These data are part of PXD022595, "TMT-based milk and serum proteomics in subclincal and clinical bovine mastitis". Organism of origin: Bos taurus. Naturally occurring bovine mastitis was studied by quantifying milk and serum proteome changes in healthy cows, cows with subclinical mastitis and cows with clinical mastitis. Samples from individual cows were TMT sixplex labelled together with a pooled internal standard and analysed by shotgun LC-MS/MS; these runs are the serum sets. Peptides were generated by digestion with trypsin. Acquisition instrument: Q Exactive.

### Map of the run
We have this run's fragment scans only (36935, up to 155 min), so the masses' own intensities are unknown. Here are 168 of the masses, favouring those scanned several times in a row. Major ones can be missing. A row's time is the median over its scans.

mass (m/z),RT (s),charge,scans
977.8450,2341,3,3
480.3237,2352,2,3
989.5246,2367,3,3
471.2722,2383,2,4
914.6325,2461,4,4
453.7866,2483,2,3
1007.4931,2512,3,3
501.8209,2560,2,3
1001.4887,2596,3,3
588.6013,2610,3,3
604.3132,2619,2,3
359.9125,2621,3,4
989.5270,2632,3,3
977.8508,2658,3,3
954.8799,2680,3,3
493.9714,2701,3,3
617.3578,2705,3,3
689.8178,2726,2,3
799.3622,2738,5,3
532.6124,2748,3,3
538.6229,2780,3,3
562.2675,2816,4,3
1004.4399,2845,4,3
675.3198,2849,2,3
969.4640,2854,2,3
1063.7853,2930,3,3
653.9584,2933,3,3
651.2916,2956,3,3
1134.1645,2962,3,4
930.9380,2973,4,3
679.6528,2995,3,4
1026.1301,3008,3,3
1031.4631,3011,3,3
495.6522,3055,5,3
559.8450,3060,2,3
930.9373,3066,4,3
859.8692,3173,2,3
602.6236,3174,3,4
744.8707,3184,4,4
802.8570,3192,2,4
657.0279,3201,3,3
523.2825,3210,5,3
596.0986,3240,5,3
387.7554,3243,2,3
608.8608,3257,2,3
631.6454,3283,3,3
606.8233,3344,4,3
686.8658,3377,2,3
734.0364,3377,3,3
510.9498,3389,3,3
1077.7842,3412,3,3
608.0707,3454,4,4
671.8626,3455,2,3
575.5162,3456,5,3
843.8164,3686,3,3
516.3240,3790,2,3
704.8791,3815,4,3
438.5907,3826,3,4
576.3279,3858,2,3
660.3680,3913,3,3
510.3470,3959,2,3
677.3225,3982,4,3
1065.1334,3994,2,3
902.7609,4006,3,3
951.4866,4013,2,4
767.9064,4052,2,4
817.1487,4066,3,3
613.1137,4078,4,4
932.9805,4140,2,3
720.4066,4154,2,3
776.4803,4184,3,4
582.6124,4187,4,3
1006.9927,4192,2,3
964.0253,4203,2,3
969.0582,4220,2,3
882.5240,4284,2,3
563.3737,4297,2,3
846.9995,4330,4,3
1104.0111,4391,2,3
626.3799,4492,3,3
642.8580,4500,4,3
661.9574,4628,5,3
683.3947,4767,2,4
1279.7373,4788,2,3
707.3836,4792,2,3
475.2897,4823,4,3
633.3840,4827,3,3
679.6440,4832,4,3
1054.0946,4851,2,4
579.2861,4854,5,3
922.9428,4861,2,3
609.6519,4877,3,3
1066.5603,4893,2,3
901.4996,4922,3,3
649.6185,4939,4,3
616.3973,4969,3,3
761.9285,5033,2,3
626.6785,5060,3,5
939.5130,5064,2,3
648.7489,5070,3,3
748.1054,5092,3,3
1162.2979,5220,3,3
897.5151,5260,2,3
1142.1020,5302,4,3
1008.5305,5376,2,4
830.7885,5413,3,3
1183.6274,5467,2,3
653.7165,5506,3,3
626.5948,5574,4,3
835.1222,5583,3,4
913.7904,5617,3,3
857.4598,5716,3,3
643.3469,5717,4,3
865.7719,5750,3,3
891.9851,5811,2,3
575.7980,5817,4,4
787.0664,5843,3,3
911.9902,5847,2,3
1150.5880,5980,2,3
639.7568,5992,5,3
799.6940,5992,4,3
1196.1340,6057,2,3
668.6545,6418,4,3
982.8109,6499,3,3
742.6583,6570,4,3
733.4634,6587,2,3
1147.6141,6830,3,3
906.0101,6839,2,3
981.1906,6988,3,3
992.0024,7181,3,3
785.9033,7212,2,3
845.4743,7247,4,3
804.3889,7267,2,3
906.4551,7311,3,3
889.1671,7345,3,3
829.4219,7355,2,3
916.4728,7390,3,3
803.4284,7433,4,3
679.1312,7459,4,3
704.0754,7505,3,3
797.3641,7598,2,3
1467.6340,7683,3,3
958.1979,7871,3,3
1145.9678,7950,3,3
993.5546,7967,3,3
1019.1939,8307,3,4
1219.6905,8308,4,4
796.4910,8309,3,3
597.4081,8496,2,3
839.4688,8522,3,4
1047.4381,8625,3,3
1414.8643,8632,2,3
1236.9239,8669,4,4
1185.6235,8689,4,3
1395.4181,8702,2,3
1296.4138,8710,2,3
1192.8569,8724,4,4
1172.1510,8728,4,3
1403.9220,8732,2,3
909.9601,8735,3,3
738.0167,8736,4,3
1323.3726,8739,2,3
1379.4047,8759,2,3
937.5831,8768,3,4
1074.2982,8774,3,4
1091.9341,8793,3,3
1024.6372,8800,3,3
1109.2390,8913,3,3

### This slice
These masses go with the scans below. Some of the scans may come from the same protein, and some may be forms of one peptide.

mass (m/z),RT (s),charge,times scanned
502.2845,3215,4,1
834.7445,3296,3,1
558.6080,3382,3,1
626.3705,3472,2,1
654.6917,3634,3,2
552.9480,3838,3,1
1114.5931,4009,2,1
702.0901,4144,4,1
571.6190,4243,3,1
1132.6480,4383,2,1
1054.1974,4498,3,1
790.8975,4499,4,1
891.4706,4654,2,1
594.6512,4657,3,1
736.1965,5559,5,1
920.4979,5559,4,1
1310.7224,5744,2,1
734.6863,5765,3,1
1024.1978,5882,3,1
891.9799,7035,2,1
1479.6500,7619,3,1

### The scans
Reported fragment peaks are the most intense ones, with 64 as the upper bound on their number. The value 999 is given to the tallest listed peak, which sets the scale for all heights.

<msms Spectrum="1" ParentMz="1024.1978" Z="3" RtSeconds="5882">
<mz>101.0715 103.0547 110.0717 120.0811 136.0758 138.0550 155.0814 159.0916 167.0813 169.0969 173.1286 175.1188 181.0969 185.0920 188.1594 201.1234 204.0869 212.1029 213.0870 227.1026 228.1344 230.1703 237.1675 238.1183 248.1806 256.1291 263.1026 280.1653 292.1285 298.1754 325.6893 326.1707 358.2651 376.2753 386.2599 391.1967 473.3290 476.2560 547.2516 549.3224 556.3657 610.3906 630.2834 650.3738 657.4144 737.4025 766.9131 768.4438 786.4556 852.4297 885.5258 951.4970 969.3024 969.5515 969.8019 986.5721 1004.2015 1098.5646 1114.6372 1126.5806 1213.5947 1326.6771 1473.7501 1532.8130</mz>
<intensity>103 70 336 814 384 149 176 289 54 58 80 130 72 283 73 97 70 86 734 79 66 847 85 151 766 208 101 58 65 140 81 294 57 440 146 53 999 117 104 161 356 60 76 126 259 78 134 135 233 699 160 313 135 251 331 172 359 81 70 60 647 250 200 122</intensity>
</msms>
Possible sequences:
  (+229.16)-GVYTSDVFDLFPGTYQTVEM(+15.99)TPK(+229.16) via the M+1 peak	tentative, 60%
  (+229.16)-GVYTSDVFDLFP(+15.99)GTYQTVEMTPK(+229.16) via the M+1 peak	doubtful, 30%
From: ferroxidase (CP, A0A3Q1NJB1)
Annotated peaks for the leading candidate: y2 = 473.33 | intact tag = 230.17 | imm F = 120.08 | b6 = 852.43 | b9 = 1213.59 | y1 = 376.28 | imm Y = 136.08 | y3-H2O = 556.37 | b7 = 951.50 | y4-CH4SO = 657.41 | b10 = 1326.68 | y5-CH4SO = 786.46 | int PGT = 256.13 | b11 = 1473.75 | int PG = 155.08 | y7-CH4SO = 986.57 | b3 = 549.32 | y6-CH4SO = 885.53 | int PGT-H2O = 238.12 | b2 = 386.26 | b4 = 650.37 | y12-CH4SO = 1532.81 | int PGTYQ = 547.25 | imm Q = 101.07 | int FD = 263.10 | int TV = 201.12 | y2^2+ = 237.17 | b8 = 1098.56 | int TV-CO = 173.13 | b5 = 737.40 | y8-CH4SO = 1114.64 | int YQ = 292.13 | a2 = 358.27

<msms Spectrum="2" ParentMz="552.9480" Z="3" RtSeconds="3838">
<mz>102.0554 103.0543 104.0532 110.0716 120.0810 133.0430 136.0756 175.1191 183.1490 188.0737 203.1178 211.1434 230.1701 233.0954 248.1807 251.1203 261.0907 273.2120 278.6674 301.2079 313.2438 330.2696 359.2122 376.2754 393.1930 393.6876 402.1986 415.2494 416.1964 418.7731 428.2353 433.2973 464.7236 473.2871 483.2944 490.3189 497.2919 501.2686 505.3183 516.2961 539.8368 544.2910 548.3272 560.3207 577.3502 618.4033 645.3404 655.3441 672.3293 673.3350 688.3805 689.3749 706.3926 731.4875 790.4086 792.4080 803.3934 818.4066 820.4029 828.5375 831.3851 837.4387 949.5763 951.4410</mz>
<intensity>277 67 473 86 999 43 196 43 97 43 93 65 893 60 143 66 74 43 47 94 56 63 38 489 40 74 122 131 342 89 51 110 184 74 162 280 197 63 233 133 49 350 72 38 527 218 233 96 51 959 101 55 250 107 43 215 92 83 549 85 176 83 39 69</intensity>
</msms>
Possible sequences:
  (+229.16)-ANEEFMESNK(+229.16)	confident, 99%
From: ferroxidase (CP, A0A3Q1NJB1)
Annotated peaks: imm F = 120.08 | b4 = 673.34 | intact tag = 230.17 | b5 = 820.40 | y3 = 577.35 | y1 = 376.28 | imm M = 104.05 | b3 = 544.29 | y2 = 490.32 | imm E = 102.06 | y4 = 706.39 | a4 = 645.34 | a5 = 792.41 | a3 = 516.30 | b2 = 415.25 | y4-H2O = 688.38 | b1 = 301.21 | y5 = 837.44 | int ME = 261.09 | y2-NH3 = 473.29 | b6 = 951.44 | int ME-CO = 233.10 | a1 = 273.21 | y3-NH3 = 560.32

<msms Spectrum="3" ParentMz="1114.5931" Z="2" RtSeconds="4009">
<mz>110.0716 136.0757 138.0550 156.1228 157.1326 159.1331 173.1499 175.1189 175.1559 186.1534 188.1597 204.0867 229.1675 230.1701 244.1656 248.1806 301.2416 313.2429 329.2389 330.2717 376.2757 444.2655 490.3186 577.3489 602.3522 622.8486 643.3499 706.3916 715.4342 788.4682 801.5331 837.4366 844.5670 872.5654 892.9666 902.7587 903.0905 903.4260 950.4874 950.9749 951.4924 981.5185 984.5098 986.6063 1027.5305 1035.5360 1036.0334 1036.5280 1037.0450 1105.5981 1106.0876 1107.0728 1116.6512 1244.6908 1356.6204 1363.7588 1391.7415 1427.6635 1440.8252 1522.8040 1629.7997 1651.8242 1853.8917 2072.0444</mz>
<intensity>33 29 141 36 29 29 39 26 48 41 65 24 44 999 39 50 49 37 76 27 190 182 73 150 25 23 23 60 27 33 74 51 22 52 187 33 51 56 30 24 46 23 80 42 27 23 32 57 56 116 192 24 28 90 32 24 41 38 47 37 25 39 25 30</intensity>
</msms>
Against scan 2, this peptide measures about 571.35 Da heavier. Recurring here: that scan's y1, y2, y3, y4 and y5. Shifted by that mass: that scan's b1 to 872.57 (b4 here), b2 to 986.61 (b5 here), b4 to 1244.69 (b7 here), b5 to 1391.74 (b8 here), b6 to 1522.80 (b9 here).
Possible sequences:
  (+229.16)-VDK(+229.16)ANEEFMESNK(+229.16)	confident, 99%
From: ferroxidase (CP, A0A3Q1NJB1)
Annotated peaks: intact tag = 230.17 | precursor-NH3^2+ = 1106.09 | y1 = 376.28 | y11^2+ = 892.97 | b2 = 444.27 | y3 = 577.35 | precursor-H2O^2+ = 1105.60 | b7 = 1244.69 | y6 = 984.51 | b1 = 329.24 | b3 = 801.53 | y2 = 490.32 | y4 = 706.39 | b4 = 872.57 | y5 = 837.44 | a1 = 301.24 | b5 = 986.61 | b8 = 1391.74 | b10 = 1651.82 | y10 = 1427.66 | b9 = 1522.80 | y9 = 1356.62 | y12^2+ = 950.49 | a8 = 1363.76 | b7^2+ = 622.85 | a4 = 844.57

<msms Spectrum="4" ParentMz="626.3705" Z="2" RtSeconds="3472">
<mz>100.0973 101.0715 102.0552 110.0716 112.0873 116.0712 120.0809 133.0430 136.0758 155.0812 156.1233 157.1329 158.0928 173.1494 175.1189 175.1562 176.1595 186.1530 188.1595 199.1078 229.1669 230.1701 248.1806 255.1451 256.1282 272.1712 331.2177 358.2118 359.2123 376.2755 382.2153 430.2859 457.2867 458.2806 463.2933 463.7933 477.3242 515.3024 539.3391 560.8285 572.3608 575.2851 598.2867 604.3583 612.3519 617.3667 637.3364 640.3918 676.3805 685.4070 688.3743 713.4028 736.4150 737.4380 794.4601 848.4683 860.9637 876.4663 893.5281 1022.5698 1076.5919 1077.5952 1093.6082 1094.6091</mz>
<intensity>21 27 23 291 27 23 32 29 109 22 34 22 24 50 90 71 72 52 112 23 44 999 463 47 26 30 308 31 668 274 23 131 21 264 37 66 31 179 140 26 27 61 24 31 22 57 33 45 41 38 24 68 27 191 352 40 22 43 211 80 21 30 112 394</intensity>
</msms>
Possible sequences:
  (+229.16)-EVGPTYK(+229.16)	confident, 99%
From: ferroxidase (CP, A0A3Q1NJB1)
Annotated peaks: intact tag = 230.17 | b1 = 359.21 | y5 = 794.46 | a1 = 331.22 | y1 = 376.28 | b2 = 458.28 | y6 = 893.53 | y4 = 737.44 | b3 = 515.30 | y2 = 539.34 | a2 = 430.29 | imm Y = 136.08 | b5 = 713.40 | precursor-H2O^2+ = 617.37 | y3 = 640.39 | b6 = 876.47 | a6 = 848.47 | a5 = 685.41 | int GPT = 256.13 | int PT = 199.11 | imm E = 102.06 | int GP = 155.08 | b4 = 612.35

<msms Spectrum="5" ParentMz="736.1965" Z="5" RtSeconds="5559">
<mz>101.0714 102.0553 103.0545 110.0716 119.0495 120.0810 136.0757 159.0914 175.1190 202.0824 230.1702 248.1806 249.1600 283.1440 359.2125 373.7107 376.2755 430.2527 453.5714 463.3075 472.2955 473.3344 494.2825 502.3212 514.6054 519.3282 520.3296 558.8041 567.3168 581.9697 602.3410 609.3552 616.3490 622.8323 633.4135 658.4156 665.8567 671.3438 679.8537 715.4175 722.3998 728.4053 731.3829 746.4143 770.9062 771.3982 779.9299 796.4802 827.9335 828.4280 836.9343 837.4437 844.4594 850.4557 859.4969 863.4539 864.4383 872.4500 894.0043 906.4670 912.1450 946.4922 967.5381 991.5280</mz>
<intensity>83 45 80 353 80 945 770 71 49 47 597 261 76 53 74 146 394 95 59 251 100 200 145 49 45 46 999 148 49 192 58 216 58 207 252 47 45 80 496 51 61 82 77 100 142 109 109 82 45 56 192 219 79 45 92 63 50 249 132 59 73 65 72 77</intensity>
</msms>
Possible sequences:
  (+229.16)-ELHHLQEQNLSNAFLDK(+229.16)EEFYIGSK(+229.16)	confident, 99%
From: ferroxidase (CP, A0A3Q1NJB1)
Annotated peaks: y3 = 520.33 | imm F = 120.08 | imm Y = 136.08 | intact tag = 230.17 | b9^2+ = 679.85 | y1 = 376.28 | imm H = 110.07 | y4 = 633.41 | y2 = 463.31 | b13^2+ = 872.45 | b3 = 609.36 | b8^2+ = 622.83 | b13^3+ = 581.97 | b12^2+ = 836.93 | b7^2+ = 558.80 | b4^2+ = 373.71 | b6^2+ = 494.28 | b11-H2O^2+ = 770.91 | y11^2+ = 894.00 | b11-NH3^2+ = 771.40 | b2 = 472.30 | b4 = 746.41 | b5^2+ = 430.25 | b5 = 859.50 | imm Q = 101.07 | b4-H2O = 728.41 | y5 = 796.48 | b9-NH3^2+ = 671.34 | b1 = 359.21 | b19^3+ = 912.15 | y12^2+ = 967.54 | b13-H2O^2+ = 863.45 | b9^3+ = 453.57 | int K(+229.16)EE = 616.35 | b12-NH3^2+ = 828.43 | int LDK(+229.16)E = 715.42 | y3-H2O = 502.32 | int SN = 202.08 | imm E = 102.06 | b12-H2O^2+ = 827.93

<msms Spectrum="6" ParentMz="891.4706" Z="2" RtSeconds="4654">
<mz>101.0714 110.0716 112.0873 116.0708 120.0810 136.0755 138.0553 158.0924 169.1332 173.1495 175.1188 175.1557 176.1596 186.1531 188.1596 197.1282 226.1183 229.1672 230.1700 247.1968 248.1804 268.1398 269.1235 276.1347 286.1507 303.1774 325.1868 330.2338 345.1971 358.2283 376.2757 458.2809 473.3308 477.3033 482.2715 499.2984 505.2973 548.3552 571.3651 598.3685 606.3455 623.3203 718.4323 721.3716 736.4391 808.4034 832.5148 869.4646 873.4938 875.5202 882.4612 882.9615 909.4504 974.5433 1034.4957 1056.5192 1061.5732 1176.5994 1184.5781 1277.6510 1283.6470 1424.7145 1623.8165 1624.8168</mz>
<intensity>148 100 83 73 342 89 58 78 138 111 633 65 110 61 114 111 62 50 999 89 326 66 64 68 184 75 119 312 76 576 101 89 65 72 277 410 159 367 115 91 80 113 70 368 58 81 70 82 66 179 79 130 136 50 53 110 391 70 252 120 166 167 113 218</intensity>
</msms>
Possible sequences:
  (+229.16)-QFTDSTFQVPVQR	confident, 99%
From: ferroxidase (CP, A0A3Q1NJB1)
Annotated peaks: intact tag = 230.17 | y1 = 175.12 | b1 = 358.23 | y4 = 499.30 | y9 = 1061.57 | b4 = 721.37 | imm F = 120.08 | a1 = 330.23 | y4-NH3 = 482.27 | b8 = 1184.58 | y2-NH3 = 286.15 | y12 = 1424.71 | b9 = 1283.65 | b2 = 505.30 | imm Q = 101.07 | int VP-CO = 169.13 | b6 = 909.45 | precursor-NH3^2+ = 882.96 | y11 = 1277.65 | int QVP = 325.19 | int VP = 197.13 | b7 = 1056.52 | y5 = 598.37 | imm R-NH3 = 112.09 | b5 = 808.40 | b3 = 606.35 | precursor-H2O^2+ = 882.46 | y1-NH3 = 158.09 | y2 = 303.18 | a2 = 477.30 | y10 = 1176.60 | int FQ = 276.13 | y7 = 873.49 | y8 = 974.54

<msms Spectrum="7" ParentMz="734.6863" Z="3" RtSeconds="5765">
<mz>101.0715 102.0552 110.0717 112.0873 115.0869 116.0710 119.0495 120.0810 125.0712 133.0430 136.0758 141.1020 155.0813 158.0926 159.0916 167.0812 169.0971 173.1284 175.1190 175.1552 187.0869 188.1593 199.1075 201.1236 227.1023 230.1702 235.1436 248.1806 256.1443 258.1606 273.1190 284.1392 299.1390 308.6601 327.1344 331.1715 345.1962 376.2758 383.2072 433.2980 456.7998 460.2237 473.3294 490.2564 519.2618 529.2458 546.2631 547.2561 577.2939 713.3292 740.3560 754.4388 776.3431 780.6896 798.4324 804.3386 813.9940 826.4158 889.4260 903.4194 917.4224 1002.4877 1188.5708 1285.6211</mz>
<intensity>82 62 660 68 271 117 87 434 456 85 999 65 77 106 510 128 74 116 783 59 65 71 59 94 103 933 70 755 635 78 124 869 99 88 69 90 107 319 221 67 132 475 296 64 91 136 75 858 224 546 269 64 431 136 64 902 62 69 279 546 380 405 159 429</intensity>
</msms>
Possible sequences:
  (+229.16)-DDSPC(+57.02)IPWVYYSTVDR	confident, 99%
From: ferroxidase (CP, A0A3Q1NJB1)
Annotated peaks: imm Y = 136.08 | intact tag = 230.17 | b5 = 804.34 | int PW = 284.14 | b3 = 547.26 | y1 = 175.12 | int PW-CO = 256.14 | y7 = 903.42 | imm W = 159.09 | b2 = 460.22 | a5 = 776.34 | y10 = 1285.62 | y8 = 1002.49 | b6 = 917.42 | a6 = 889.43 | y6 = 740.36 | y5 = 577.29 | int PWV = 383.21 | y9 = 1188.57 | b3-H2O = 529.25 | y2-NH3 = 273.12 | int TV-CO = 173.13 | b1 = 345.20 | y1-NH3 = 158.09 | int YY-CO = 299.14 | int TV = 201.12 | a3 = 519.26 | imm C(cam) = 133.04 | int YY = 327.13 | imm R-NH3 = 112.09 | y4 = 490.26

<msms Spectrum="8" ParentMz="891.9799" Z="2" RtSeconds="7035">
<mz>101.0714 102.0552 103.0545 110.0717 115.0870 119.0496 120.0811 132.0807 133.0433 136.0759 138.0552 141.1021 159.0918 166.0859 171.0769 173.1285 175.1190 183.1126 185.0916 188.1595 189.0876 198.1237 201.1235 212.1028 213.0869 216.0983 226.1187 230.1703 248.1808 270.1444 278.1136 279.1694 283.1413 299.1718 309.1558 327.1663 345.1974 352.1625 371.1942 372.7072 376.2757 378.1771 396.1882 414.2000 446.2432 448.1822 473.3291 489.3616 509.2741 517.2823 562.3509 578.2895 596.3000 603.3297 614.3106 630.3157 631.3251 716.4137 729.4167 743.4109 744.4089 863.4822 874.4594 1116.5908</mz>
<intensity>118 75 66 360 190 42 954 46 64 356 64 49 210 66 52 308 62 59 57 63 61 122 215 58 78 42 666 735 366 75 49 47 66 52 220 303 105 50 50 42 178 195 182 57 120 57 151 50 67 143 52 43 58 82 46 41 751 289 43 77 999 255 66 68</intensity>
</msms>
Possible sequences:
  (+229.16)-DTANLFPQTSLSLF	confident, 99%
From: ferroxidase (CP, A0A3Q1NJB1)
Annotated peaks: b5 = 744.41 | imm F = 120.08 | b4 = 631.33 | intact tag = 230.17 | int PQT = 327.17 | a5 = 716.41 | int PQT-H2O = 309.16 | b3 = 517.28 | b2 = 446.24 | imm Q = 101.07 | b1 = 345.20 | a4 = 603.33 | b8 = 1116.59 | y1 = 166.09 | int PQTS = 414.20 | int ANL = 299.17 | y2 = 279.17 | int PQTSLS = 614.31

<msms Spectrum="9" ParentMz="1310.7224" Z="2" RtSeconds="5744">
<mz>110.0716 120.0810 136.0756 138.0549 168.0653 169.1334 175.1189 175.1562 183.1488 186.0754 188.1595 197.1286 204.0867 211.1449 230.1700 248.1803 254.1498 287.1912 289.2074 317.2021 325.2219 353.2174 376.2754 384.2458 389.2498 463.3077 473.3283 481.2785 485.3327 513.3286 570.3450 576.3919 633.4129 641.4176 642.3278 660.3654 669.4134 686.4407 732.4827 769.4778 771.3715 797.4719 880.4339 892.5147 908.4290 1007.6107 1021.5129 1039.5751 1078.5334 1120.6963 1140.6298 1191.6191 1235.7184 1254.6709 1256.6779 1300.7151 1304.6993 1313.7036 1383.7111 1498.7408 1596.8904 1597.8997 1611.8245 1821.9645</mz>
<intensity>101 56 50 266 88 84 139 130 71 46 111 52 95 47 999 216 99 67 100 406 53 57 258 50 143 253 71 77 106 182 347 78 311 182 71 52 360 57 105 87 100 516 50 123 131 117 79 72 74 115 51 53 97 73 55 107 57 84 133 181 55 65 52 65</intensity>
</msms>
Possible sequences:
  (+229.16)-GPEEEHLGILGPVISAEVGDTIR via the M+3 peak	fairly confident, 90%
From: ferroxidase (CP, A0A3Q1NJB1)
Annotated peaks: intact tag = 230.17 | y3 = 389.25 | y1 = 175.12 | b6 = 908.43 | imm H = 110.07 | b5 = 771.37 | y13 = 1313.70 | b7 = 1021.51 | b8 = 1078.53 | b4 = 642.33 | b1 = 287.19 | y16 M+1 = 1597.90 | b10 = 1304.70 | y16 = 1596.89 | y12 = 1256.68 | b9 = 1191.62 | y6 = 660.37 | a6 = 880.43 | b2 = 384.25
Looks chimeric with: (+229.16)-SPVGVQPILNENTFC(+57.02)VGLSK(+229.16) (2+), giving y1 = 376.28 | y2 = 463.31 | b4 = 570.35 | y3 = 576.39 | y4 = 633.41 | b5 = 669.41 | y5 = 732.48 | b6 = 797.47 | y6 = 892.51 | b8 = 1007.61 | y7 = 1039.58 | b9 = 1120.70 | y8 = 1140.63 | y9 = 1254.67 | y10 = 1383.71

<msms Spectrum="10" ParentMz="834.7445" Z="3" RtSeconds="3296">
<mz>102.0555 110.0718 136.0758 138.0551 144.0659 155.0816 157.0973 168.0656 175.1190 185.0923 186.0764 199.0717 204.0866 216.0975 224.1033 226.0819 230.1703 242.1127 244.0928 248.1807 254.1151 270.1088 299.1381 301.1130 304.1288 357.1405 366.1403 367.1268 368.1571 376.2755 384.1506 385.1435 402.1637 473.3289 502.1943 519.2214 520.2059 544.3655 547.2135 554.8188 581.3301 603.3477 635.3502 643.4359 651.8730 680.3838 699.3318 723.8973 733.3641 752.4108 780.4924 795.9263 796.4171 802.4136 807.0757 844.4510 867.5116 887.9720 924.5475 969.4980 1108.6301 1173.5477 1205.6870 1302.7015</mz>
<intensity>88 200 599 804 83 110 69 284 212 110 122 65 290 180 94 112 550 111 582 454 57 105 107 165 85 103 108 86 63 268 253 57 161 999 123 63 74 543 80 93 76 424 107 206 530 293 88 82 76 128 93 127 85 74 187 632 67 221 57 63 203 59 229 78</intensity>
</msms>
Possible sequences:
  NEGTYYSPSGSGPPPSGSHVAPK(+229.16)	confident, 99%
From: ferroxidase (CP, A0A3Q1NJB1)
Annotated peaks: y2 = 473.33 | y16^2+ = 844.45 | imm Y = 136.08 | b2 = 244.09 | intact tag = 230.17 | y3 = 544.37 | y11^2+ = 651.87 | y10^2+ = 603.35 | y12^2+ = 680.38 | y1 = 376.28 | b4-H2O = 384.15 | y10 = 1205.69 | y17^2+ = 887.97 | y4 = 643.44 | y9 = 1108.63 | imm H = 110.07 | a2 = 216.10 | b3 = 301.11 | b4 = 402.16 | y14^2+ = 752.41 | y15^2+ = 795.93 | b2-H2O = 226.08 | int PSG = 242.11 | int SP = 185.09 | int GP = 155.08 | int PSG-H2O = 224.10 | y9^2+ = 554.82 | y5 = 780.49 | imm E = 102.06 | y13^2+ = 723.90 | b5-H2O = 547.21 | int SP-CO = 157.10 | y18^2+ = 969.50 | y7 = 924.55

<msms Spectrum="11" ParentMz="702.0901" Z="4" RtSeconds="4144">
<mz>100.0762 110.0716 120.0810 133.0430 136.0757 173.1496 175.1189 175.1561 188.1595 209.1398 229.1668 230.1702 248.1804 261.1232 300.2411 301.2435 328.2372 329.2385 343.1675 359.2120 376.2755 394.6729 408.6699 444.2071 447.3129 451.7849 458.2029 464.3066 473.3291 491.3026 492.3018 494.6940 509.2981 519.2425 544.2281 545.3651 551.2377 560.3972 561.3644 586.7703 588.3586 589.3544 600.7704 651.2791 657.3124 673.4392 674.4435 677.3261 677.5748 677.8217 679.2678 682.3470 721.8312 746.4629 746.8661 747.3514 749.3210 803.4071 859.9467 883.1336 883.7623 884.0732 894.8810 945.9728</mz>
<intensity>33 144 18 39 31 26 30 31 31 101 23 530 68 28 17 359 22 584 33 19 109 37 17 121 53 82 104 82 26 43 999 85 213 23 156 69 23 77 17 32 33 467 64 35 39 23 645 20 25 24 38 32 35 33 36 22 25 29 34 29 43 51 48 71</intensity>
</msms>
Possible sequences:
  (+229.16)-EC(+57.02)C(+57.02)HRDLLEC(+57.02)ADDRADLAK(+229.16)	leaning, 75%
Annotated peaks: intact tag = 230.17 | y7^2+ = 509.30 | b6^2+ = 544.23 | imm H = 110.07 | y1 = 376.28 | y6^2+ = 451.78 | y3 = 560.40 | b7^2+ = 600.77 | y2 = 447.31 | b12^2+ = 894.88 | b8^2+ = 657.31 | imm C(cam) = 133.04 | b3 = 679.27 | y11^2+ = 746.87 | b9^2+ = 721.83 | a3 = 651.28 | y13^2+ = 859.95 | y5 = 746.46 | y10^2+ = 682.35 | y12^2+ = 803.41 | b16^3+ = 749.32 | b2 = 519.24 | b1 = 359.21 | b4^2+ = 408.67

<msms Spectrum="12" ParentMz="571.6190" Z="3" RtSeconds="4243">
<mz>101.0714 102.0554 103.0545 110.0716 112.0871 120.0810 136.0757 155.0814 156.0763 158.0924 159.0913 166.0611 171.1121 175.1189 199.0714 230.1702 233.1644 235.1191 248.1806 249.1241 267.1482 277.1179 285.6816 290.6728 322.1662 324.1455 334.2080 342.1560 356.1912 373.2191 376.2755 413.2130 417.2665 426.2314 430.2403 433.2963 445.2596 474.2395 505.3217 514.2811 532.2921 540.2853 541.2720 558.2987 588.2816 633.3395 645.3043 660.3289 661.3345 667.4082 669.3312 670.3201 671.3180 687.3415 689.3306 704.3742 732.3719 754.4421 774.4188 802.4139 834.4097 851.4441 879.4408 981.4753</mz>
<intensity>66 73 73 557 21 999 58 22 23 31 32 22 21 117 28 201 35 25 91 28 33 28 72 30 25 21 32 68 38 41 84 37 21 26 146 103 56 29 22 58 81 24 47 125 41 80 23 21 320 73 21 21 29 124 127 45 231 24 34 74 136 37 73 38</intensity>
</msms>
Possible sequences:
  (+229.16)-GSASEAFFEQGPTR	confident, 99%
From: ferroxidase (CP, A0A3Q1NJB1)
Annotated peaks: imm F = 120.08 | b5 = 661.33 | b6 = 732.37 | intact tag = 230.17 | y4 = 430.24 | y7 = 834.41 | y5 = 558.30 | y6 = 687.34 | y1 = 175.12 | b4 = 532.29 | a5 = 633.34 | b7 = 879.44 | imm E = 102.06 | imm Q = 101.07 | b4-H2O = 514.28 | b3 = 445.26 | y5-NH3 = 541.27 | a6 = 704.37 | y3 = 373.22 | y8 = 981.48 | y3-NH3 = 356.19 | a7 = 851.44 | y4-NH3 = 413.21 | y1-NH3 = 158.09 | int FE-CO = 249.12 | int FE = 277.12 | y5-H2O = 540.29 | int GP = 155.08 | y12^2+ = 670.32 | imm R-NH3 = 112.09 | a3 = 417.27 | y6-H2O = 669.33

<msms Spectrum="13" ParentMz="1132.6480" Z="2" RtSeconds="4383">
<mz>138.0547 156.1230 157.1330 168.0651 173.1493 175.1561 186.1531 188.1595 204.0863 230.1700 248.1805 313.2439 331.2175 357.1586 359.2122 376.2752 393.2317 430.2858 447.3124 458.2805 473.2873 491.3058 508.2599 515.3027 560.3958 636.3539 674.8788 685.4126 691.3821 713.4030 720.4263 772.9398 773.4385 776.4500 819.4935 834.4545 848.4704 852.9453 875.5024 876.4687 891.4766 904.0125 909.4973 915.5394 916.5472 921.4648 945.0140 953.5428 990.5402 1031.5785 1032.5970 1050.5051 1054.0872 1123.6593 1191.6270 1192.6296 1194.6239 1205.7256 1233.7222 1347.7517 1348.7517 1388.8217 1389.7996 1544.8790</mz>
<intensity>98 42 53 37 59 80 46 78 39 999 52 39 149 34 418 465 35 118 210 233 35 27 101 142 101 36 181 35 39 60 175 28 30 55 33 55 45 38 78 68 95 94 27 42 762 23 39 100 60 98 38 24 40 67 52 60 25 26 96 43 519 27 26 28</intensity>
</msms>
Against scan 4, the neutral mass is about 1012.55 Da heavier. Recurring here: scan 4's b1, b2, b3, b5, b6 and y1.
Possible sequences:
  (+229.16)-EVGPTYK(+229.16)DPVC(+57.02)LAK(+229.16)	confident, 99%
From: ferroxidase (CP, A0A3Q1NJB1)
Annotated peaks: intact tag = 230.17 | y6 = 916.55 | b8 = 1348.75 | y1 = 376.28 | b1 = 359.21 | b2 = 458.28 | y2 = 447.31 | b8^2+ = 674.88 | y4 = 720.43 | a1 = 331.22 | b3 = 515.30 | a2 = 430.29 | y3 = 560.40 | y13^2+ = 953.54 | y7 = 1031.58 | b7 = 1233.72 | y12^2+ = 904.01 | y11^2+ = 875.50 | b6 = 876.47 | b5 = 713.40 | int PTYK(+229.16)D = 834.45 | y9^2+ = 776.45 | a6 = 848.47 | b13^2+ = 945.01 | int YK(+229.16)D = 636.35 | int PVC(+57.02) = 357.16 | y5 = 819.49 | b10^2+ M+1 = 773.44 | b10 = 1544.88 | b10^2+ = 772.94 | y8 = 1388.82 | b12^2+ = 909.50 | a7 = 1205.73

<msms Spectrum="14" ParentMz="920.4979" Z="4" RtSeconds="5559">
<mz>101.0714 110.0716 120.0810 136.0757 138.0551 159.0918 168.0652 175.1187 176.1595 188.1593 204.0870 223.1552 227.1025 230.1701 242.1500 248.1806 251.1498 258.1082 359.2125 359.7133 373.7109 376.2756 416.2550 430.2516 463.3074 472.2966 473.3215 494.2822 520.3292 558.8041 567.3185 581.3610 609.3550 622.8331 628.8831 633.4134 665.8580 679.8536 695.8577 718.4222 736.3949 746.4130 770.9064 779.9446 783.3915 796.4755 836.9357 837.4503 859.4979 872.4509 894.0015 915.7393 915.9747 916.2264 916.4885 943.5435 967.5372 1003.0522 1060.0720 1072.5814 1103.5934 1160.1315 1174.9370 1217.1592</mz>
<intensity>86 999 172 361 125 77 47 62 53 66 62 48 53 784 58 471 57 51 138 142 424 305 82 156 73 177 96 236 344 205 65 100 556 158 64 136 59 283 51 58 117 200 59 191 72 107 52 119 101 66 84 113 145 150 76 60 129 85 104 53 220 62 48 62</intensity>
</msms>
Possible sequences:
  (+229.16)-ELHHLQEQNLSNAFLDK(+229.16)EEFYIGSK(+229.16) via the M+2 peak	confident, 99%
From: ferroxidase (CP, A0A3Q1NJB1)
Annotated peaks: imm H = 110.07 | intact tag = 230.17 | b3 = 609.36 | b4^2+ = 373.71 | imm Y = 136.08 | y3 = 520.33 | y1 = 376.28 | b9^2+ = 679.85 | b6^2+ = 494.28 | y15^2+ = 1103.59 | b7^2+ = 558.80 | b4 = 746.41 | y9^2+ = 779.94 | b2 = 472.30 | imm F = 120.08 | b8^2+ = 622.83 | b5^2+ = 430.25 | b1 = 359.21 | y4 = 633.41 | y12^2+ = 967.54 | b10^2+ = 736.39 | precursor-NH3^4+ = 915.74 | y5 = 796.48 | y14^2+ = 1060.07 | b5 = 859.50 | a3 = 581.36 | imm Q = 101.07 | y13^2+ = 1003.05 | y11^2+ = 894.00 | y2 = 463.31 | b13^2+ = 872.45 | y16^2+ = 1160.13 | y17^2+ = 1217.16 | y6 = 943.54 | b11-H2O^2+ = 770.91 | a4 = 718.42 | int LQ = 242.15 | int LH = 251.15 | y7 = 1072.58 | b12^2+ = 836.94 | int QE = 258.11 | y2-H2O^2+ = 223.16

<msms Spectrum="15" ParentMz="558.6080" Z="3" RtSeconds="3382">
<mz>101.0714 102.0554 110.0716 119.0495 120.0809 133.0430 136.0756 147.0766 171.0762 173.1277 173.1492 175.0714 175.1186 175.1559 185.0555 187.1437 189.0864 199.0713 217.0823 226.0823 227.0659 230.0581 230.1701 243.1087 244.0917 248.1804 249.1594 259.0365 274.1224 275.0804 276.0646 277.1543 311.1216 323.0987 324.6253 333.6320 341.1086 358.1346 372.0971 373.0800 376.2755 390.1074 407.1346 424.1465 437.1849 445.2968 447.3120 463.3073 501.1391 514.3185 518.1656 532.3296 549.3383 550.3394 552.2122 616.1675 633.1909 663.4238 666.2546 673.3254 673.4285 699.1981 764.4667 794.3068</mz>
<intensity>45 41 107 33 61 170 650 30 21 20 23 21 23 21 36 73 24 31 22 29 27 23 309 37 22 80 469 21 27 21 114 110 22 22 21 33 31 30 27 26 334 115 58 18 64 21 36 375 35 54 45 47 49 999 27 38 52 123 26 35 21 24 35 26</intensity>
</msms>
Possible sequences: no peptide assigned

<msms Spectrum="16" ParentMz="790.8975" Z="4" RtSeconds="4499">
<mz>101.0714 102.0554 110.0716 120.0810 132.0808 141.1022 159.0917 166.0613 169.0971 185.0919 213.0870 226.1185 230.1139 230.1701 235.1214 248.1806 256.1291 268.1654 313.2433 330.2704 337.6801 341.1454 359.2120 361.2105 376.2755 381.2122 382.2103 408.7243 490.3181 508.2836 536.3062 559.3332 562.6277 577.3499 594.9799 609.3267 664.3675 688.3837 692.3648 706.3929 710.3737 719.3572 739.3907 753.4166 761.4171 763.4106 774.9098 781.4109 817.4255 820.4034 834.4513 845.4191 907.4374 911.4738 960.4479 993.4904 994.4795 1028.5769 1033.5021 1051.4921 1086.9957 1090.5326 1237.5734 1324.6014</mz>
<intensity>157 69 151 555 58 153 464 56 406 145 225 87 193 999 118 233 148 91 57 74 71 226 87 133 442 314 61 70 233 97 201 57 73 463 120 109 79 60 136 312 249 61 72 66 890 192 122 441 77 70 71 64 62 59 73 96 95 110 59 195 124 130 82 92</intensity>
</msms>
Possible sequences:
  (+229.16)-MFTTAPDQVDK(+229.16)ENEDFQESNK(+229.16)	confident, 99%
From: ferroxidase (CP, A0A3Q1NJB1)
Annotated peaks: intact tag = 230.17 | imm F = 120.08 | y3 = 577.35 | y1 = 376.28 | b5 = 781.41 | y4 = 706.39 | b4 = 710.37 | y2 = 490.32 | int PDQ = 341.15 | imm Q = 101.07 | b4-H2O = 692.36 | b1 = 361.21 | b15^2+ = 1090.53 | b3 = 609.33 | b2 = 508.28 | b7 = 993.49 | y5-NH3 = 817.43 | y5 = 834.45 | y5-H2O^2+ = 408.72 | imm E = 102.06 | a5 = 753.42 | y4-H2O = 688.38 | b12^2+ = 911.47

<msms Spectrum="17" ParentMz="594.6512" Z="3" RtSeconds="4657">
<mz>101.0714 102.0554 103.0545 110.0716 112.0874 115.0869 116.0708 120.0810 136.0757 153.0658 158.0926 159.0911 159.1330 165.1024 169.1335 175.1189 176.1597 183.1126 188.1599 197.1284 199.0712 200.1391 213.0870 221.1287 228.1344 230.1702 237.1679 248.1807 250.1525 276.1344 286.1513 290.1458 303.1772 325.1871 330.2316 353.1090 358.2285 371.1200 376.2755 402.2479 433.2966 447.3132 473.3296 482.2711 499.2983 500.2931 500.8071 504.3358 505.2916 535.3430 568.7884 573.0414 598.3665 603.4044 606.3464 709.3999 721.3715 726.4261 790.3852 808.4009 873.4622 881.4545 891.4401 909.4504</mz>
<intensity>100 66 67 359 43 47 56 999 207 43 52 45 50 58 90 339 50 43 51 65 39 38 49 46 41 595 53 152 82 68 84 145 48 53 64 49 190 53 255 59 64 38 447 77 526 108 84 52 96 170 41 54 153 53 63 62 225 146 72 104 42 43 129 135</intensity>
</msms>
The same neutral mass as scan 6, in a different charge state and at about the same time. Shared peaks include scan 6's b3, b4, b5, b6, y1, y2, y4 and y5.
Possible sequences:
  (+229.16)-QFTDSTFQVPVQR	confident, 99%
From: ferroxidase (CP, A0A3Q1NJB1)
Annotated peaks: imm F = 120.08 | intact tag = 230.17 | y4 = 499.30 | y1 = 175.12 | b4 = 721.37 | b1 = 358.23 | y5 = 598.37 | y6 = 726.43 | b6 = 909.45 | b6-H2O = 891.44 | b5 = 808.40 | imm Q = 101.07 | b2 = 505.29 | int VP-CO = 169.13 | y2-NH3 = 286.15 | y4^2+ = 250.15 | y4-NH3 = 482.27 | b5-H2O = 790.39 | int FQ = 276.13 | int VP = 197.13 | a1 = 330.23 | b3 = 606.35 | y6-NH3 = 709.40 | y3 = 402.25 | int QVP = 325.19 | y1-NH3 = 158.09 | y2 = 303.18 | a6 = 881.45 | imm R-NH3 = 112.09 | int QV = 228.13 | int QV-CO = 200.14

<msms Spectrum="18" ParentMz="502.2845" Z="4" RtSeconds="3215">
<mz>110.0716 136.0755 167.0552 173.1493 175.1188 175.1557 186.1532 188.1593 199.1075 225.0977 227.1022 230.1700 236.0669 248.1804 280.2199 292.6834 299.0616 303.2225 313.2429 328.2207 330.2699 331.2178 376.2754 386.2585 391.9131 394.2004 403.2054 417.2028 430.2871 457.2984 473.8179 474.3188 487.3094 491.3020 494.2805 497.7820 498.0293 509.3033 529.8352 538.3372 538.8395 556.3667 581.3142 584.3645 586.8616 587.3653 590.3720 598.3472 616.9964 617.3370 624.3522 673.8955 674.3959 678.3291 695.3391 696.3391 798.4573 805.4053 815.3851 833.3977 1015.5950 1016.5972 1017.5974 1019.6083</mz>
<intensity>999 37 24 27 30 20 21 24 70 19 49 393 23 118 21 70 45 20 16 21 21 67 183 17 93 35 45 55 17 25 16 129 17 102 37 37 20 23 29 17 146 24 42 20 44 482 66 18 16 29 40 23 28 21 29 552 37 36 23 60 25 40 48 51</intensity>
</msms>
Possible sequences:
  (+229.16)-TYSDHPEK(+229.16)VDK(+229.16)	confident, 99%
From: ferroxidase (CP, A0A3Q1NJB1)
Annotated peaks: imm H = 110.07 | b4 = 696.34 | y6^2+ = 587.37 | intact tag = 230.17 | y1 = 376.28 | y5^2+ = 538.84 | y4^2+ = 474.32 | y2 = 491.30 | y6^3+ = 391.91 | int PE-CO = 199.11 | b1 = 331.22 | y3 = 590.37 | b5 = 833.40 | b5^2+ = 417.20 | int PE = 227.10 | b3 = 581.31 | precursor-H2O^4+ = 497.78 | int PEK(+229.16)VD = 798.46 | imm Y = 136.08 | b2 = 494.28 | a5 = 805.41 | y5-H2O^2+ = 529.84 | b5-H2O = 815.39 | b4-H2O = 678.33 | precursor-NH3^4+ = 498.03 | a1 = 303.22 | int PEK(+229.16) = 584.36 | int EK(+229.16) = 487.31

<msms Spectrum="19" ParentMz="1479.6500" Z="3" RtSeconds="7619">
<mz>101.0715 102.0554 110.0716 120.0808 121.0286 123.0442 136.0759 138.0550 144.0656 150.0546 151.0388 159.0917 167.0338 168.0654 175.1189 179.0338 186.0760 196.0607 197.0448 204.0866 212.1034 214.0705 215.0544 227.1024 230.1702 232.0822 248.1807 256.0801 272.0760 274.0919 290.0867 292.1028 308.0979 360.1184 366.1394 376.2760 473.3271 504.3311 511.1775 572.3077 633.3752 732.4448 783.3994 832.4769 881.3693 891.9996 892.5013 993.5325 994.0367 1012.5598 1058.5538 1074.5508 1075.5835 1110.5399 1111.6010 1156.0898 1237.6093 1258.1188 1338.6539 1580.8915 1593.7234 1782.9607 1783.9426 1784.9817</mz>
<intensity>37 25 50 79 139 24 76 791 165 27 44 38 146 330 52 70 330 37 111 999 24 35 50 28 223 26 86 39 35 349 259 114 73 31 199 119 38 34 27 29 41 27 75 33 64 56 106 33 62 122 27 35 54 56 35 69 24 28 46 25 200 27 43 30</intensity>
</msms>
Possible sequences: no reliable match

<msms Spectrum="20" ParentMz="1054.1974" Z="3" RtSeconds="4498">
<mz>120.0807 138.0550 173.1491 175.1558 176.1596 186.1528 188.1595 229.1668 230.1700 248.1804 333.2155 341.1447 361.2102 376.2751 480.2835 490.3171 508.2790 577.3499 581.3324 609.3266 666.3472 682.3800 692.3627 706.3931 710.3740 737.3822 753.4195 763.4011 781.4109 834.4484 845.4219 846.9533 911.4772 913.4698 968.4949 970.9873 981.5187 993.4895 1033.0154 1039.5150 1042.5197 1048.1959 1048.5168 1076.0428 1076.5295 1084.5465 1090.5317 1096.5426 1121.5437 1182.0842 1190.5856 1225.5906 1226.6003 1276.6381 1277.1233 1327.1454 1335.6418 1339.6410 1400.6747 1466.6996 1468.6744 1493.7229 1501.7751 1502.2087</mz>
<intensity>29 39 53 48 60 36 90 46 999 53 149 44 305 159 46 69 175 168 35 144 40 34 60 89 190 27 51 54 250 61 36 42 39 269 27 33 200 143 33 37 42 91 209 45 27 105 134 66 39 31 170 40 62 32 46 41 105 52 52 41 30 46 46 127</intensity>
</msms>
The same neutral mass as scan 16, in a different charge state and at about the same time. Shared peaks include scan 16's b7, b12^2+, b15^2+, y1, y2, y3, y4 and y5.
Possible sequences:
  (+229.16)-MFTTAPDQVDK(+229.16)ENEDFQESNK(+229.16)	confident, 99%
From: ferroxidase (CP, A0A3Q1NJB1)
Annotated peaks: intact tag = 230.17 | b1 = 361.21 | y11^2+ = 913.47 | b5 = 781.41 | precursor-NH3^3+ = 1048.52 | y6 = 981.52 | b4 = 710.37 | b2 = 508.28 | y16^2+ = 1190.59 | y3 = 577.35 | y1 = 376.28 | a1 = 333.22 | b3 = 609.33 | b7 = 993.49 | b15^2+ = 1090.53 | y14^2+ = 1084.55 | b10 = 1335.64 | precursor-H2O^3+ = 1048.20 | y4 = 706.39 | y2 = 490.32 | y7 = 1096.54 | y5 = 834.45 | b4-H2O = 692.36 | b5-H2O = 763.40 | y20^2+ = 1400.67 | y9 = 1339.64 | a5 = 753.42 | a2 = 480.28 | int PDQ = 341.14 | b11^2+ = 846.95 | y19^2+ = 1327.15 | y8 = 1225.59 | b12^2+ = 911.48 | b8 = 1121.54 | a3 = 581.33 | a4 = 682.38 | b14^2+ = 1033.02 | y12^2+ = 970.99 | y18^2+ = 1276.64 | y10 = 1468.67 | imm F = 120.08 | b13^2+ = 968.49

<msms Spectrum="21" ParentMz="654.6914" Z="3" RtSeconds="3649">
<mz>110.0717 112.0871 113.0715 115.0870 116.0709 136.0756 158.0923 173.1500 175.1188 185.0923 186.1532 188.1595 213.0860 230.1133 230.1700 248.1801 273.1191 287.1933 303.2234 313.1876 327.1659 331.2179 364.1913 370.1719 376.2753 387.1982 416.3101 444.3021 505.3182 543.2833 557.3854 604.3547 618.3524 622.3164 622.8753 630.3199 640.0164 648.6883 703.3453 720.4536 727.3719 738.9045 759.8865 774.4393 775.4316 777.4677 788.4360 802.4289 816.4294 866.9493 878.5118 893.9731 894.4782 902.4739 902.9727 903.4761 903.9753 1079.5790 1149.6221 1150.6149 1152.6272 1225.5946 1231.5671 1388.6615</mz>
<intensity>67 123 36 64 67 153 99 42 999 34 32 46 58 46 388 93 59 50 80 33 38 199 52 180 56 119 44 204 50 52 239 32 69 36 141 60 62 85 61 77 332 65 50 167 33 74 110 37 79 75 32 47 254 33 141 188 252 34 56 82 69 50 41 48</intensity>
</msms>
Possible sequences:
  (+229.16)-TIIYGTSNRPSGVPDR	leaning, 75%
Annotated peaks: y1 = 175.12 | intact tag = 230.17 | y7 = 727.37 | b15^2+ = 894.48 | b3 = 557.39 | b2 = 444.30 | b1 = 331.22 | y3-NH3 = 370.17 | imm Y = 136.08 | imm R-NH3 = 112.09 | y3 = 387.20 | b13^2+ = 788.44 | y1-NH3 = 158.09 | precursor-H2O^3+ = 648.69 | a1 = 303.22 | y15^2+ = 816.43 | b4 = 720.45 | b5 = 777.47 | b9^2+ = 618.35 | b12^2+ = 738.90 | y13^2+ = 703.35 | y6 = 630.32 | y2-NH3 = 273.12 | int PD = 213.09 | y7^2+ = 364.19 | y5 = 543.28 | y14^2+ = 759.89 | y12-NH3 = 1225.59 | y13-NH3 = 1388.66 | a2 = 416.31 | int PS = 185.09 | b6 = 878.51

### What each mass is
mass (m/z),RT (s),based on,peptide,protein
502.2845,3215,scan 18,(+229.16)-TYSDHPEK(+229.16)VDK(+229.16),ferroxidase (A0A3Q1NJB1)
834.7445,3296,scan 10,NEGTYYSPSGSGPPPSGSHVAPK(+229.16),ferroxidase (A0A3Q1NJB1)
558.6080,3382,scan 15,unknown,-
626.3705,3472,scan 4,(+229.16)-EVGPTYK(+229.16),ferroxidase (A0A3Q1NJB1)
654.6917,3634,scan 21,(+229.16)-TIIYGTSNRPSGVPDR (uncertain),-
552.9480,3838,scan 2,(+229.16)-ANEEFMESNK(+229.16),ferroxidase (A0A3Q1NJB1)
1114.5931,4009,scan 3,(+229.16)-VDK(+229.16)ANEEFMESNK(+229.16),ferroxidase (A0A3Q1NJB1)
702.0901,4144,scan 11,(+229.16)-EC(+57.02)C(+57.02)HRDLLEC(+57.02)ADDRADLAK(+229.16) (uncertain),-
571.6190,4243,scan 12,(+229.16)-GSASEAFFEQGPTR,ferroxidase (A0A3Q1NJB1)
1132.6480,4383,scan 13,(+229.16)-EVGPTYK(+229.16)DPVC(+57.02)LAK(+229.16),ferroxidase (A0A3Q1NJB1)
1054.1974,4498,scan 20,(+229.16)-MFTTAPDQVDK(+229.16)ENEDFQESNK(+229.16),ferroxidase (A0A3Q1NJB1)
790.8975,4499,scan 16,(+229.16)-MFTTAPDQVDK(+229.16)ENEDFQESNK(+229.16),ferroxidase (A0A3Q1NJB1)
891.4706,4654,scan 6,(+229.16)-QFTDSTFQVPVQR,ferroxidase (A0A3Q1NJB1)
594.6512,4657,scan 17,(+229.16)-QFTDSTFQVPVQR,ferroxidase (A0A3Q1NJB1)
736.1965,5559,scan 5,(+229.16)-ELHHLQEQNLSNAFLDK(+229.16)EEFYIGSK(+229.16),ferroxidase (A0A3Q1NJB1)
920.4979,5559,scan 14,(+229.16)-ELHHLQEQNLSNAFLDK(+229.16)EEFYIGSK(+229.16) via the M+2 peak,ferroxidase (A0A3Q1NJB1)
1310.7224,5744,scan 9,(+229.16)-GPEEEHLGILGPVISAEVGDTIR via the M+3 peak,ferroxidase (A0A3Q1NJB1)
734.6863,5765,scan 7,(+229.16)-DDSPC(+57.02)IPWVYYSTVDR,ferroxidase (A0A3Q1NJB1)
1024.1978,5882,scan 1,(+229.16)-GVYTSDVFDLFPGTYQTVEM(+15.99)TPK(+229.16) via the M+1 peak (site uncertain),ferroxidase (A0A3Q1NJB1)
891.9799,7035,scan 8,(+229.16)-DTANLFPQTSLSLF,ferroxidase (A0A3Q1NJB1)
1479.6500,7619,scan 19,unknown,-

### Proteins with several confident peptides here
- Scans 1, 2, 3, 4, 5, 6, 7, 8, 9, 10, 12, 13, 14, 16, 17, 18 and 20: 14 peptides of ferroxidase (CP, A0A3Q1NJB1). These scans cover residues 401-414, 439-461, 485-507, 519-532, 594-614, 668-681, 749-773, 781-793, 865-880, 932-952 and 1004-1026 of its 1060 residues.